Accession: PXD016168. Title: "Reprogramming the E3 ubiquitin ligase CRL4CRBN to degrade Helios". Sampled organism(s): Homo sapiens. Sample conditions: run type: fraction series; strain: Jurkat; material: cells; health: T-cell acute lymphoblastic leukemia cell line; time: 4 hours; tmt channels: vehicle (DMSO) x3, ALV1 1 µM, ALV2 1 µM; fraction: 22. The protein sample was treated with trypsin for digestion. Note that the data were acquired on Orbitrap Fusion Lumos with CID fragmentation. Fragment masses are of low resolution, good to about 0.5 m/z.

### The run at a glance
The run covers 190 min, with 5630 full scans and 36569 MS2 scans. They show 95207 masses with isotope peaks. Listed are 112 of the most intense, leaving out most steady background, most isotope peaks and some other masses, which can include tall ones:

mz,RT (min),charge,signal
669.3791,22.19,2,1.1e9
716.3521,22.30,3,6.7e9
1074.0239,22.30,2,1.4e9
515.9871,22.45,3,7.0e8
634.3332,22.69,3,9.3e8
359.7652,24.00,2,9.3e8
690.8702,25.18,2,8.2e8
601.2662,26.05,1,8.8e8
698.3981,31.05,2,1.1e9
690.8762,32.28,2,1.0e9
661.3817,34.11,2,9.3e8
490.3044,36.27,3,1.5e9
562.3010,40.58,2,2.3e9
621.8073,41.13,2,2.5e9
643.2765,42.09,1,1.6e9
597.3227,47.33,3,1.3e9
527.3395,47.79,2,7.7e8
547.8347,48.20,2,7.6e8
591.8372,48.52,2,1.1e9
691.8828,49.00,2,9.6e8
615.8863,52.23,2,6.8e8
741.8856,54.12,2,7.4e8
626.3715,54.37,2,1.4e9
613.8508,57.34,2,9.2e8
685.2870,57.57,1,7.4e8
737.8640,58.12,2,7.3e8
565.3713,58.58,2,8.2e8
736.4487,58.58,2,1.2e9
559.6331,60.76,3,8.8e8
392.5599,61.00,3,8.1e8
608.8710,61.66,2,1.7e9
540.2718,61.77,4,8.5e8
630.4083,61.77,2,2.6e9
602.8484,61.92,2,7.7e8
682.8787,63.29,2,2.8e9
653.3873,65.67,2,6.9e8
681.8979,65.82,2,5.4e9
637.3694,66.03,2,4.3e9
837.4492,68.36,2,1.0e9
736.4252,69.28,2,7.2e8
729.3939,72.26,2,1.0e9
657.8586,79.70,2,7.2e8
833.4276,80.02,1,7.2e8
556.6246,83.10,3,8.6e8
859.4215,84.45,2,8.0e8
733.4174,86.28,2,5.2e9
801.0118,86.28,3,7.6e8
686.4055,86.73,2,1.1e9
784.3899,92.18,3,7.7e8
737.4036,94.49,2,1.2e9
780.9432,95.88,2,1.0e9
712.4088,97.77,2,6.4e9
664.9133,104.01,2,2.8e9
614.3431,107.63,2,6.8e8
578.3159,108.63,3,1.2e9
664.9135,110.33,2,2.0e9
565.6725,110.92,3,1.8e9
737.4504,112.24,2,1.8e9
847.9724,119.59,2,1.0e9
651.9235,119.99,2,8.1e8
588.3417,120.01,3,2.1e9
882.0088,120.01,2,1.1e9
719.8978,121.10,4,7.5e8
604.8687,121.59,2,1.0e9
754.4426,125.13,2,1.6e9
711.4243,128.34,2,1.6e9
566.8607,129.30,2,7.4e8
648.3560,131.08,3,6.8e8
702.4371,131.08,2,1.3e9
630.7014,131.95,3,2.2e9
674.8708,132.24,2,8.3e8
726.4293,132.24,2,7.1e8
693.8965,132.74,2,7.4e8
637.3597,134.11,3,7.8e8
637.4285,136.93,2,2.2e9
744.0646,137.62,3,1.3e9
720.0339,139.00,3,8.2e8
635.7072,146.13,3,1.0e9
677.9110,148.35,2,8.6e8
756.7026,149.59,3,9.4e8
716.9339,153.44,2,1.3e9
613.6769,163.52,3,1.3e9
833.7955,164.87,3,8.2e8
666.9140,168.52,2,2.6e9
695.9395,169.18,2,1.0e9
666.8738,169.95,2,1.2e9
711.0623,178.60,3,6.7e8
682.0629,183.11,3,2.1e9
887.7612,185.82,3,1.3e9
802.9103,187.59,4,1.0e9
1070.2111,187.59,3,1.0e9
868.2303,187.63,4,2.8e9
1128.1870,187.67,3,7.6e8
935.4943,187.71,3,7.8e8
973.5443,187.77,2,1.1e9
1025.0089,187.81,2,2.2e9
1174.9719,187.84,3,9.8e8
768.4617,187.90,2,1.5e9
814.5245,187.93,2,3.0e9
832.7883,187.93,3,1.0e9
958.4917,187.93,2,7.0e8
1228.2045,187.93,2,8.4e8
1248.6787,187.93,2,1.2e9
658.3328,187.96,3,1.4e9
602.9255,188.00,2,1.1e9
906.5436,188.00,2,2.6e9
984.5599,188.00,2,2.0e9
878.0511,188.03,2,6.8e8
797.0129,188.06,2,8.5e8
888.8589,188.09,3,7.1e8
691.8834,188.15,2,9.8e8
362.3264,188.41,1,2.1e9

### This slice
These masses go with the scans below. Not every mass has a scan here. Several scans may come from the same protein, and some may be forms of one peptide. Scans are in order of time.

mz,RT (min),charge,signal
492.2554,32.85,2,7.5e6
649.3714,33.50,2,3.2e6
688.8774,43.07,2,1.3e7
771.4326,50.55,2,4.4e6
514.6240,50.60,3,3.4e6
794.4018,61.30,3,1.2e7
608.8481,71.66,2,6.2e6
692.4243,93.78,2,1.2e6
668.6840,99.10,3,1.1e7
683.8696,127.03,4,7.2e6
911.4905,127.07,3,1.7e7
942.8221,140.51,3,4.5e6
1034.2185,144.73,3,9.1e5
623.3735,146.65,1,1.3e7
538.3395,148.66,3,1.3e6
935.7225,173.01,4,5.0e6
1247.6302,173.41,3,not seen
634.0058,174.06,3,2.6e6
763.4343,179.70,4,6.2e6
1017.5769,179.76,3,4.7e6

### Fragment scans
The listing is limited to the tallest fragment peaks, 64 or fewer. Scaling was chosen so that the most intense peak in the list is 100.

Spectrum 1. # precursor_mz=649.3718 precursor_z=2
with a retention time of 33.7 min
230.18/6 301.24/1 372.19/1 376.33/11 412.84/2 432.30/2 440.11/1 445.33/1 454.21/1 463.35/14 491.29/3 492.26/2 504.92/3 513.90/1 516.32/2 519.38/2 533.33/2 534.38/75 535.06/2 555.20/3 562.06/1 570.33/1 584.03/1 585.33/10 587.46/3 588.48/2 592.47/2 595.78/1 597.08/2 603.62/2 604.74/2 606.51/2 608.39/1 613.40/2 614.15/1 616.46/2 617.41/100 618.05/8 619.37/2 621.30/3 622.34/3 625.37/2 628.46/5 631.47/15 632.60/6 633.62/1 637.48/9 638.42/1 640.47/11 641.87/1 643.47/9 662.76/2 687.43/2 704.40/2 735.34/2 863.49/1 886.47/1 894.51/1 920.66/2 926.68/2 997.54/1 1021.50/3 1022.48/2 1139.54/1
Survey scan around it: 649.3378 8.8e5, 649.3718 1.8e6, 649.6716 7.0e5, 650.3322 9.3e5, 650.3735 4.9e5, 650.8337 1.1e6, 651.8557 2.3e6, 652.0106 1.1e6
Peak identities: 376.33: y1 +K(+229.16); 519.38: b3 +(+229.16)-AAF; 704.40: b5 +QG; 687.43: b5-NH3; 491.29: a3; 619.37: a4; 640.47: parent-H2O^2
Match: (+229.16)-AAFQGAM(+15.99)K(+229.16)
Posterior probability: 90%

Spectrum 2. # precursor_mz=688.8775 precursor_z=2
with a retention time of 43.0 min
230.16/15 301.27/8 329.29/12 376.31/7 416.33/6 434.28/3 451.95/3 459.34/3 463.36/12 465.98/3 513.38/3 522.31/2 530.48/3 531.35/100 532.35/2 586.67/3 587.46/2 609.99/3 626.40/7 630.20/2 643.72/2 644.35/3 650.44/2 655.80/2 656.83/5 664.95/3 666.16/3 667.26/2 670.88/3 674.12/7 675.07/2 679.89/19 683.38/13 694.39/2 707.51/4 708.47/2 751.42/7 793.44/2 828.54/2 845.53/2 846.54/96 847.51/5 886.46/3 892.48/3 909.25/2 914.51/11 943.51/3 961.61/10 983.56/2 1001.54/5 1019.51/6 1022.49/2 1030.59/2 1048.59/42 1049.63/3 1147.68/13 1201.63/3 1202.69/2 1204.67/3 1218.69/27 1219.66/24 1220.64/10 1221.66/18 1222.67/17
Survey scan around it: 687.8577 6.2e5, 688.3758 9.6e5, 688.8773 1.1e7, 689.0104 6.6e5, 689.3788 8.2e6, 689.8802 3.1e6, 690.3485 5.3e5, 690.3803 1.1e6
Peak identities: 376.31: y1 +K(+229.16); 463.36: y2 +S; 626.40: y3 +Y; 683.38: y4 +G; 846.54: y5 +Y; 961.61: y6 +D; 1048.59: y7 +S; 329.29: b1 +(+229.16)-V; 416.33: b2 +S; 531.35: b3 +D; 694.39: b4 +Y; 751.42: b5 +G; 914.51: b6 +Y; 1001.54: b7 +S; 828.54: y5-H2O; 943.51: y6-H2O; 1030.59: y7-H2O; 513.38: b3-H2O; 983.56: b7-H2O; 301.27: a1; 886.46: a6; 679.89: parent-H2O^2; 532.35: b3 iso1; 847.51: y5 iso1; 1049.63: y7 iso1
Match: (+229.16)-VSDYGYSK(+229.16)
Posterior probability: 99%

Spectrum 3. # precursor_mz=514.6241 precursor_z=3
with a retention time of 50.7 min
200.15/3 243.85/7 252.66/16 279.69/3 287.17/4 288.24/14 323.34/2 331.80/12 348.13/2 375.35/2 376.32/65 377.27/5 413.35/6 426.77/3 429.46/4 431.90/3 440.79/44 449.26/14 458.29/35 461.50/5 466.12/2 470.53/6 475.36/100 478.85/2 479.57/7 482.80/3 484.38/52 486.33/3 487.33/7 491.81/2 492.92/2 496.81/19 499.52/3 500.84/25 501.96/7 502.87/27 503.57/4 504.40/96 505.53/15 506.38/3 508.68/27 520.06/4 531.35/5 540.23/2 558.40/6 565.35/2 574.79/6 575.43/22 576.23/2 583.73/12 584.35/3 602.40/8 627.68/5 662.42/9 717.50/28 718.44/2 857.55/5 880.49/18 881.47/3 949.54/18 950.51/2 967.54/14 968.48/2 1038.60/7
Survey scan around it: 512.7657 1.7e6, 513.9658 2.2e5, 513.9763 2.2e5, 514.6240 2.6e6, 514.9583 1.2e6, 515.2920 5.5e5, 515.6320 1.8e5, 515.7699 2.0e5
Peak identities: 376.32: y1 +K(+229.16); 504.40: y2 +Q; 252.66: y2^2; 575.43: y3 +A; 288.24: y3^2; 662.42: y4 +S; 331.80: y4^2; 413.35: y5^2 +Y; 531.35: b3 +(+229.16)-STL; 602.40: b4 +A; 717.50: b5 +D; 880.49: b6 +Y; 440.79: b6^2; 967.54: b7 +S; 484.38: b7^2; 1038.60: b8 +A; 583.73: b9^2 +Q; 486.33: y2-H2O; 487.33: y2-NH3; 558.40: y3-NH3; 949.54: b7-H2O; 475.36: b7-H2O^2; 508.68: parent-H2O^3; 377.27: y1 iso1; 505.53: y2 iso1; 576.23: y3 iso1; 718.44: b5 iso1; 881.47: b6 iso1; 950.51: b7-H2O iso1; 968.48: b7 iso1
Match: (+229.16)-STLADYSAQK(+229.16)
Posterior probability: 99%

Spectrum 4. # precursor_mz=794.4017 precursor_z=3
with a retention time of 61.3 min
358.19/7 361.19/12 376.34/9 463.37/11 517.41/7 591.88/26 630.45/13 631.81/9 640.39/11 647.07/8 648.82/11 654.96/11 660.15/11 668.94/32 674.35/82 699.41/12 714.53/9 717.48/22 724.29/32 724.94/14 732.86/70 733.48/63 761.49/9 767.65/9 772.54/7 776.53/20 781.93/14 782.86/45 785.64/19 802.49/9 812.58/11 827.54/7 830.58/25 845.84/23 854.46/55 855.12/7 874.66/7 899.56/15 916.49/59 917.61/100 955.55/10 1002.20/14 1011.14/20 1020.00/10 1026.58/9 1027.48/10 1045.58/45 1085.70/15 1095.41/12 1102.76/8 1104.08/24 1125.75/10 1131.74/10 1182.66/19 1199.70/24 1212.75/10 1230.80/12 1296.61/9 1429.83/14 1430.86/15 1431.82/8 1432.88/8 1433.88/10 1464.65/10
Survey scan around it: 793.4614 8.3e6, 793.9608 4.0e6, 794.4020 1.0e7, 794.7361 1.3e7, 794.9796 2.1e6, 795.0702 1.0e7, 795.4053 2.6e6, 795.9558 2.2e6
Peak identities: 361.19: y3 +GER; 674.35: y6 +PSE; 802.49: y7 +Q; 916.49: y8 +N; 1045.58: y9 +E; 1182.66: y10 +H; 1296.61: y11 +N; 648.82: y11^2; 1464.65: y13 +PA; 732.86: y13^2; 776.53: y14^2 +S; 1020.00: y19^2; 517.41: b3 +(+229.16)-LSS; 630.45: b4 +L; 717.48: b5 +S; 830.58: b6 +L; 917.61: b7 +S; 1085.70: b9 +PA; 1199.70: b10 +N; 668.94: b11^2 +H; 733.48: b12^2 +E; 854.46: b14^2 +NQ; 1104.08: b19^2; 1027.48: y9-H2O; 699.41: b5-H2O; 812.58: b6-H2O; 899.56: b7-H2O; 660.15: b11-H2O^2; 1002.20: b17-H2O^2; 1011.14: b17^2 or y19-H2O^2
Match: (+229.16)-LSSLSLSPANHENQPSEGER
Posterior probability: 99%

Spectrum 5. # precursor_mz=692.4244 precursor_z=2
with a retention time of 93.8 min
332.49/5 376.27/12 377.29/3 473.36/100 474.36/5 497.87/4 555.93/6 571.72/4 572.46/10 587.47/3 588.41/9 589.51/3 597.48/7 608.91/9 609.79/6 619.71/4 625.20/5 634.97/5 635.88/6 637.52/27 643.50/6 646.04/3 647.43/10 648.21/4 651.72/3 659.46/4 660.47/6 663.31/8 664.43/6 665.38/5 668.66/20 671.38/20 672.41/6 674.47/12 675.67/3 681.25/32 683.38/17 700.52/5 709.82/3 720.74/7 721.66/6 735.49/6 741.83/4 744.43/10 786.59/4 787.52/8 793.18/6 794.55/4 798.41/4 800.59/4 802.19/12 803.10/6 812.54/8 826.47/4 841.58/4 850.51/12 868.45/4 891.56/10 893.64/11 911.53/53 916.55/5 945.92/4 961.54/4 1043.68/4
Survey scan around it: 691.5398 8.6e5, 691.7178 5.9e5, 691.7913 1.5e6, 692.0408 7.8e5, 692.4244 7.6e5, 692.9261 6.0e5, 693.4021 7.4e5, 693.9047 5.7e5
Peak identities: 376.27: y1 +K(+229.16); 473.36: y2 +P; 572.46: y3 +V; 643.50: y4 +A; 700.52: y5 +G; 787.52: y6 +S; 916.55: y7 +E; 597.48: b5; 812.54: b8 +SGA; 911.53: b9 +V; 794.55: b8-H2O; 893.64: b9-H2O; 377.29: y1 iso1; 474.36: y2 iso1
Match: LQLLESGAVPK(+229.16)
Posterior probability: 99%

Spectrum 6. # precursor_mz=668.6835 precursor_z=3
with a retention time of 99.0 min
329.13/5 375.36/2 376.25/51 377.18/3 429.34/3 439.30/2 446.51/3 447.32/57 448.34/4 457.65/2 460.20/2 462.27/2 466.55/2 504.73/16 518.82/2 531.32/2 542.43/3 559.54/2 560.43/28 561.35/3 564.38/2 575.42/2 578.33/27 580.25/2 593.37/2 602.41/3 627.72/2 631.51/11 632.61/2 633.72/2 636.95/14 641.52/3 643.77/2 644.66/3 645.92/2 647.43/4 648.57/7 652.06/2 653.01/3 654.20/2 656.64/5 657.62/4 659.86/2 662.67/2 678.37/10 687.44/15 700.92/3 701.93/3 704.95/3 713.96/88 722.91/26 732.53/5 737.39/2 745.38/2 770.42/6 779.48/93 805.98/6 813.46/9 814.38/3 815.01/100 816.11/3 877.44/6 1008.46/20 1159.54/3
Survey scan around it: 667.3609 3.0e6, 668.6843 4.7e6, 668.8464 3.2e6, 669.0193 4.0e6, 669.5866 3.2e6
Peak identities: 376.25: y1 +K(+229.16); 447.32: y2 +A; 560.43: y3 +L; 631.51: y4 +A; 732.53: y5 +T; 813.46: b5; 1159.54: b9; 580.25: b9^2; 636.95: b10^2 +L; 687.44: b11^2 +T; 722.91: b12^2 +A; 779.48: b13^2 +L; 429.34: y2-H2O; 542.43: y3-H2O; 713.96: b12-H2O^2; 770.42: b13-H2O^2; 678.37: y11^2 or b11-H2O^2; 448.34: y2 iso1; 561.35: y3 iso1; 632.61: y4 iso1
Match: (+229.16)-M(+15.99)TDGYSGSDLTALAK(+229.16)
Posterior probability: 99%

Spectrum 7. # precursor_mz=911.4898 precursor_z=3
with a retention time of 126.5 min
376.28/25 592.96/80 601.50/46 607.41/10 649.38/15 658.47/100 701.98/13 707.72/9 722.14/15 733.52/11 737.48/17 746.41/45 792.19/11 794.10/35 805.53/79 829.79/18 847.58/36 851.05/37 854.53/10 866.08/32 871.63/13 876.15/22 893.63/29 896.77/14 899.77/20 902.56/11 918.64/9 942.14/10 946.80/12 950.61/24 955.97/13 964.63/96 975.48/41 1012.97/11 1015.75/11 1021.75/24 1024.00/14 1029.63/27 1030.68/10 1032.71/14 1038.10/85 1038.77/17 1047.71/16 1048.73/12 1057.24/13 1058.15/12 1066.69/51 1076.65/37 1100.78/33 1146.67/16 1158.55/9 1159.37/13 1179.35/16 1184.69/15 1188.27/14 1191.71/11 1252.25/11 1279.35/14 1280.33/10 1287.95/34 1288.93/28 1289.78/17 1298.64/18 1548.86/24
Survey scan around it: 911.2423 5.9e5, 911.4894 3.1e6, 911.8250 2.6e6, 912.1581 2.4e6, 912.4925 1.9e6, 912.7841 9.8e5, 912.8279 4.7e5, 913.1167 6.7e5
Peak identities: 376.28: y1 +K(+229.16); 601.50: y3 +PQ; 658.47: y4 +G; 805.53: y5 +F; 918.64: y6 +L; 1032.71: y7 +N; 1146.67: y8 +N; 1548.86: y12; 1188.27: y19^2; 871.63: b5; 1184.69: b8 +PTD; 592.96: b8^2; 701.98: b10^2 +MS; 737.48: b11^2 +A; 794.10: b12^2 +L; 851.05: b13^2 +N; 964.63: b15^2 +NL; 1038.10: b16^2 +F; 1066.69: b17^2 +G; 854.53: b5-NH3; 950.61: b6-H2O; 1298.64: b9-NH3; 1179.35: b19^2 or y19-H2O^2
Match: (+229.16)-QTQQRPTDMSALNNLFGPQK(+229.16)
Posterior probability: 99%

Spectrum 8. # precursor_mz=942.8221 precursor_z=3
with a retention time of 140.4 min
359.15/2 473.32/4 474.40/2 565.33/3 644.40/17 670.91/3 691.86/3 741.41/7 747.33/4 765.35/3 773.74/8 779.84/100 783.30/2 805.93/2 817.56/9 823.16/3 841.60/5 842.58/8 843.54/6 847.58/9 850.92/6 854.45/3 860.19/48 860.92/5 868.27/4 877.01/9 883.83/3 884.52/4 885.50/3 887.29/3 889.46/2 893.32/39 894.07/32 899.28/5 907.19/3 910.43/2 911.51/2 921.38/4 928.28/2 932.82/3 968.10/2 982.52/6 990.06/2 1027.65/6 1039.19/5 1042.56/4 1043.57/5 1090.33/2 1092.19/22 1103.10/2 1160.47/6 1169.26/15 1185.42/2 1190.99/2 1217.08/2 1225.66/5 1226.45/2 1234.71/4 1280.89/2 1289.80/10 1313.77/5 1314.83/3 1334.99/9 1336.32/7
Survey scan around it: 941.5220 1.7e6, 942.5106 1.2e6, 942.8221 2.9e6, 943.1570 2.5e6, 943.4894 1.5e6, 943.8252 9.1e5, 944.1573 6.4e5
Peak identities: 1027.65: y18^2; 1092.19: y19^2 +E; 1234.71: y22^2 +VAD; 644.40: b4; 877.01: b14^2; 1169.26: b19^2; 779.84: b19^3; 1289.80: b21^2 +IQ; 860.19: b21^3; 893.32: b22^3 +V; 817.56: b20^3 or y22-H2O^3
Match: (+229.16)-EVADEVTRPRPSGEEVLQDIQVM
Posterior probability: 99%

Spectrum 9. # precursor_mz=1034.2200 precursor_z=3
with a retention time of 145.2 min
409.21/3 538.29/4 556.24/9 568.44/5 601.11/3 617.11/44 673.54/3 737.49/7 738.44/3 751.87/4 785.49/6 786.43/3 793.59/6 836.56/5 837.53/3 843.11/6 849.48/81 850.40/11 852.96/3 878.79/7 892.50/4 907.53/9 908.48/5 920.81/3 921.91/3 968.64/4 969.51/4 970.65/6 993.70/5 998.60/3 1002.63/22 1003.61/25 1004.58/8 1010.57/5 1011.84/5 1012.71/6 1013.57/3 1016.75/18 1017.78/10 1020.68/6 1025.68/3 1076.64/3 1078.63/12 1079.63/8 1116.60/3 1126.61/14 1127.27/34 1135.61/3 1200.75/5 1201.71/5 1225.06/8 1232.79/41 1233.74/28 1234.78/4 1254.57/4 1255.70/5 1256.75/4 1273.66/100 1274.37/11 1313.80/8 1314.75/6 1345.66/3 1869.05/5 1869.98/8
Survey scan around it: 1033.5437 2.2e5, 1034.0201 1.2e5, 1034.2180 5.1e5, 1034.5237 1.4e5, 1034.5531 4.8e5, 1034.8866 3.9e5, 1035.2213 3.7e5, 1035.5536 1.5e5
Peak identities: 1135.61: y8; 568.44: y8^2; 1232.79: y9 +P; 617.11: y9^2; 1345.66: y10 +L; 673.54: y10^2; 1126.61: y19^2; 1225.06: y21^2 +PV; 1273.66: y22^2 +P; 556.24: b5; 849.48: b8 +PPV; 793.59: b15^2; 843.11: b16^2 +V; 878.79: b17^2 +A; 1869.05: b18 +L; 1313.80: b25^2; 409.21: b4-H2O; 538.29: b5-H2O; 1025.68: b10-H2O; 850.40: b8 iso1; 1233.74: y9 iso1
Match: EPEAEPPVPPQVSVEVALPPPAEHEVK(+229.16)
Posterior probability: 90%

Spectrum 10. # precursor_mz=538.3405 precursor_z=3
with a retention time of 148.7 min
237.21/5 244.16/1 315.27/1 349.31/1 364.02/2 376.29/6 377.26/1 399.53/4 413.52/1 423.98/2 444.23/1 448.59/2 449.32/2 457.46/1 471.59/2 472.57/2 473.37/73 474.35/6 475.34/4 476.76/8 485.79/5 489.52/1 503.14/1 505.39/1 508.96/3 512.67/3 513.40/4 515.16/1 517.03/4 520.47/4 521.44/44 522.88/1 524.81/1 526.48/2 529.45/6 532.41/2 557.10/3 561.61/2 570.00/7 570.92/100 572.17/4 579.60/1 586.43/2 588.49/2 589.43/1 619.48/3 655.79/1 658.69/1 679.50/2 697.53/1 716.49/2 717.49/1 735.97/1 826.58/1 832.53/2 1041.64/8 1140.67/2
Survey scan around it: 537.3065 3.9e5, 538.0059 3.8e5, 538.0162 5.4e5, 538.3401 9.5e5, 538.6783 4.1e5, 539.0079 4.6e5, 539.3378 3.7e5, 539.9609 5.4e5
Compared with scan 5, the neutral mass is about 229.17 Da heavier. Shared peaks include scan 5's y1 and y2. Moved by the same mass: that scan's b8 to 1041.64.
Peak identities: 376.29: y1 +K(+229.16); 473.37: y2 +P; 237.21: y2^2; 485.79: b7^2; 1041.64: b8 +A; 521.44: b8^2; 570.92: b9^2 +V; 619.48: b10^2 +P; 476.76: b7-H2O^2; 532.41: parent-H2O^3; 377.26: y1 iso1; 474.35: y2 iso1
Match: (+229.16)-LQLLESGAVPK(+229.16)
Posterior probability: 99%

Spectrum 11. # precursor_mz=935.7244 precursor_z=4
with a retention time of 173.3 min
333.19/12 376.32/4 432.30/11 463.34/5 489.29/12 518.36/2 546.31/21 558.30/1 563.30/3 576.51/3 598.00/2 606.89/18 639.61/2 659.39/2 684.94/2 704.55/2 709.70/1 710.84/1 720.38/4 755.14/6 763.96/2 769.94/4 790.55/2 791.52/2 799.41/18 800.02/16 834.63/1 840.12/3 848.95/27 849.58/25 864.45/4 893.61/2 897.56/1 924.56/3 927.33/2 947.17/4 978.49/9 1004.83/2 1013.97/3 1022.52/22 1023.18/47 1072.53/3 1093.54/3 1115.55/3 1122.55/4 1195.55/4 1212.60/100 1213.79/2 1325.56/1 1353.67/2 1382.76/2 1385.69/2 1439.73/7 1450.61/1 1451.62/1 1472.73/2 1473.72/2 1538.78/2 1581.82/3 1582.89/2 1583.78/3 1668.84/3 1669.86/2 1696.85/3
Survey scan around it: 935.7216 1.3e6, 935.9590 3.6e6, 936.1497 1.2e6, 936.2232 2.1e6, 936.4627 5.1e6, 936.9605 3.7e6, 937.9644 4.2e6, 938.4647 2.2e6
Peak identities: 376.32: y1 +K(+229.16); 463.34: y2 +S; 576.51: y3 +L; 1093.54: y8; 924.56: y15^2; 1022.52: y17^2 +PV; 799.41: b14^2; 1696.85: b15 +V; 848.95: b15^2; 947.17: b17^2 +PV; 1668.84: a15
Match: (+229.16)-TLTSDSSSSC(+57.02)ISAAVPVPPC(+57.02)PSSETSESLLSK(+229.16)
Posterior probability: 90%

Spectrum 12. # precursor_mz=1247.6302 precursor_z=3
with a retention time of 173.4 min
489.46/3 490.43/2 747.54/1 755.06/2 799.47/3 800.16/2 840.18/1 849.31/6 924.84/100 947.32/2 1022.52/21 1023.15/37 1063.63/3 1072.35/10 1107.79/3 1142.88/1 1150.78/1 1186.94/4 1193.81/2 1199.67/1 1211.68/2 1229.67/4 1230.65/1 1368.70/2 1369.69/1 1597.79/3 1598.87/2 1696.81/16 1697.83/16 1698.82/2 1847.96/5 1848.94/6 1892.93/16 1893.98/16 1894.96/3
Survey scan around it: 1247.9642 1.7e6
Peak identities: 1847.96: y15; 924.84: y15^2; 1022.52: y17^2 +PV; 1072.35: y18^2 +V; 1107.79: y19^2 +A; 1186.94: y21^2 +SA; 1368.70: b11; 1597.79: b14 +SAA; 799.47: b14^2; 1696.81: b15 +V; 1892.93: b17 +PV; 1369.69: b11 iso1; 1598.87: b14 iso1; 1697.83: b15 iso1; 1848.94: y15 iso1; 1893.98: b17 iso1
Match: (+229.16)-TLTSDSSSSC(+57.02)ISAAVPVPPC(+57.02)PSSETSESLLSK(+229.16) picked at isotope +1
Posterior probability: 60%

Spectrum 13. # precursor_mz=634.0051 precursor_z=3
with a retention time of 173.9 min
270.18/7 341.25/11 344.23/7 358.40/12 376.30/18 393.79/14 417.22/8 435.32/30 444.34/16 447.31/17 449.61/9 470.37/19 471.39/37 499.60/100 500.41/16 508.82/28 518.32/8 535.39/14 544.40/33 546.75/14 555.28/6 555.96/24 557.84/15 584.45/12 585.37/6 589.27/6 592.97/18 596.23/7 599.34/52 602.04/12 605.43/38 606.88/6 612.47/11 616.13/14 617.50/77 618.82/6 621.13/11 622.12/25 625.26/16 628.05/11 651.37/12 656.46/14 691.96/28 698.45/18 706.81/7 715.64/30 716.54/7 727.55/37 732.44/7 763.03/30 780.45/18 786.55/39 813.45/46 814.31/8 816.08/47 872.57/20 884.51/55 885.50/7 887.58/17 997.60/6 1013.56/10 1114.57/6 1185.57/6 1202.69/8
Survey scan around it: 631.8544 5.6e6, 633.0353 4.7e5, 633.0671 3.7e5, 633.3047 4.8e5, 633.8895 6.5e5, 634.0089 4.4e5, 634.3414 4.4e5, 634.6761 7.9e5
Peak identities: nothing assigned
Match: no reliable match

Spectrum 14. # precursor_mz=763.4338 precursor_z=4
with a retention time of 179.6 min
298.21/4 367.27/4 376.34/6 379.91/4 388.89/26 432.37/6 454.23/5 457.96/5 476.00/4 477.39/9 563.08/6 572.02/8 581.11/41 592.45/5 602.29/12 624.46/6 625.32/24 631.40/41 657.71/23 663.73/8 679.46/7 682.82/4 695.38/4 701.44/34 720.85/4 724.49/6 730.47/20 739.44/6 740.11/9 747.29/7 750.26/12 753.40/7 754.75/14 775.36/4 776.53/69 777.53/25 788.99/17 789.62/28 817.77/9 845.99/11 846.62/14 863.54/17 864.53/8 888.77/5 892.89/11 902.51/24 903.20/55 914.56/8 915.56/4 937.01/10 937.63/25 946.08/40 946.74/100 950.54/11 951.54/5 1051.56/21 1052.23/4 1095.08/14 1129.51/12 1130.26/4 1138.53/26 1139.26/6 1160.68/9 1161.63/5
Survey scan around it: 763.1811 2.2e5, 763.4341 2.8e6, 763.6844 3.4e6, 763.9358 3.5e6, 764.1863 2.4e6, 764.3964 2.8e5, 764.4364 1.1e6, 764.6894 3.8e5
Peak identities: 376.34: y1 +K(+229.16); 477.39: y2 +T; 592.45: y3 +D; 679.46: y4 +S; 776.53: y5 +P; 388.89: y5^2; 863.54: y6 +S; 432.37: y6^2; 950.54: y7 +S; 476.00: y7^2; 1160.68: y9 +PL; 581.11: y9^2; 624.46: y10^2 +S; 739.44: b11^2; 788.99: b12^2 +V; 817.77: b13^2 +G; 845.99: b14^2 +G; 902.51: b15^2 +L; 946.08: b16^2 +S; 1051.56: b18^2 +PL; 1095.08: b19^2 +S; 1138.53: b20^2 +S; 454.23: b2-H2O; 753.40: b5-H2O; 937.01: b16-H2O^2; 777.53: y5 iso1; 864.53: y6 iso1; 951.54: y7 iso1; 1161.63: y9 iso1
Match: (+229.16)-ELLVSQHTVQLVGGLSPLSSPSDTK(+229.16)
Posterior probability: 99%

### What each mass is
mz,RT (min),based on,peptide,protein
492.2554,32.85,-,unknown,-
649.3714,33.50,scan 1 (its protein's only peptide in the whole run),(+229.16)-AAFQGAM(+15.99)K(+229.16),RAI1 (rests on one peptide)
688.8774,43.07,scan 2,(+229.16)-VSDYGYSK(+229.16),MARF1
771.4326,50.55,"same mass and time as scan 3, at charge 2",(+229.16)-STLADYSAQK(+229.16),ACIN1
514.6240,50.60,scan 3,(+229.16)-STLADYSAQK(+229.16),ACIN1
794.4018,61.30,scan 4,(+229.16)-LSSLSLSPANHENQPSEGER,MARF1
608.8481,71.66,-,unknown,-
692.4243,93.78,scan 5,LQLLESGAVPK(+229.16),SPAST
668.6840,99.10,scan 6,(+229.16)-M(+15.99)TDGYSGSDLTALAK(+229.16),SPAST (or a close relative)
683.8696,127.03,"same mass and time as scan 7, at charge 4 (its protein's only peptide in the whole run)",(+229.16)-QTQQRPTDMSALNNLFGPQK(+229.16),SCYL2 (rests on one peptide)
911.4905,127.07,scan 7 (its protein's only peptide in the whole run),(+229.16)-QTQQRPTDMSALNNLFGPQK(+229.16),SCYL2 (rests on one peptide)
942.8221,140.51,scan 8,(+229.16)-EVADEVTRPRPSGEEVLQDIQVM,MCM5
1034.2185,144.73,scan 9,EPEAEPPVPPQVSVEVALPPPAEHEVK(+229.16),ACIN1
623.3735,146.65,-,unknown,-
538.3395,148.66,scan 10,(+229.16)-LQLLESGAVPK(+229.16),SPAST
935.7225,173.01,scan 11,(+229.16)-TLTSDSSSSC(+57.02)ISAAVPVPPC(+57.02)PSSETSESLLSK(+229.16),MARF1
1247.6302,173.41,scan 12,(+229.16)-TLTSDSSSSC(+57.02)ISAAVPVPPC(+57.02)PSSETSESLLSK(+229.16) picked at isotope +1 (uncertain),"MARF1, if the peptide is right"
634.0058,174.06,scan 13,unknown,-
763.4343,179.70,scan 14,(+229.16)-ELLVSQHTVQLVGGLSPLSSPSDTK(+229.16),ACIN1
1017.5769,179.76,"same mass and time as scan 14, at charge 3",(+229.16)-ELLVSQHTVQLVGGLSPLSSPSDTK(+229.16),ACIN1

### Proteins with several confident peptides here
- Scans 2, 4 and 11: 3 peptides of Meiosis regulator and mRNA stability factor 1 (MARF1, Q9Y4F3). These scans cover residues 1138-1145, 1565-1584 and 1682-1713 of its 1742 residues. Scan 12 may belong here too.
- Scans 3, 9 and 14: 3 peptides of Apoptotic chromatin condensation inducer in the nucleus (ACIN1, Q9UKV3). These scans cover residues 463-487, 507-516 and 943-969 of its 1341 residues.
- Scans 5, 6 and 10: 2 peptides of Isoform 2 of Spastin (SPAST, Q9UBP0-2). These scans cover residues 192-202 and 508-522 of its 584 residues. 1 of the peptides could also come from a close relative.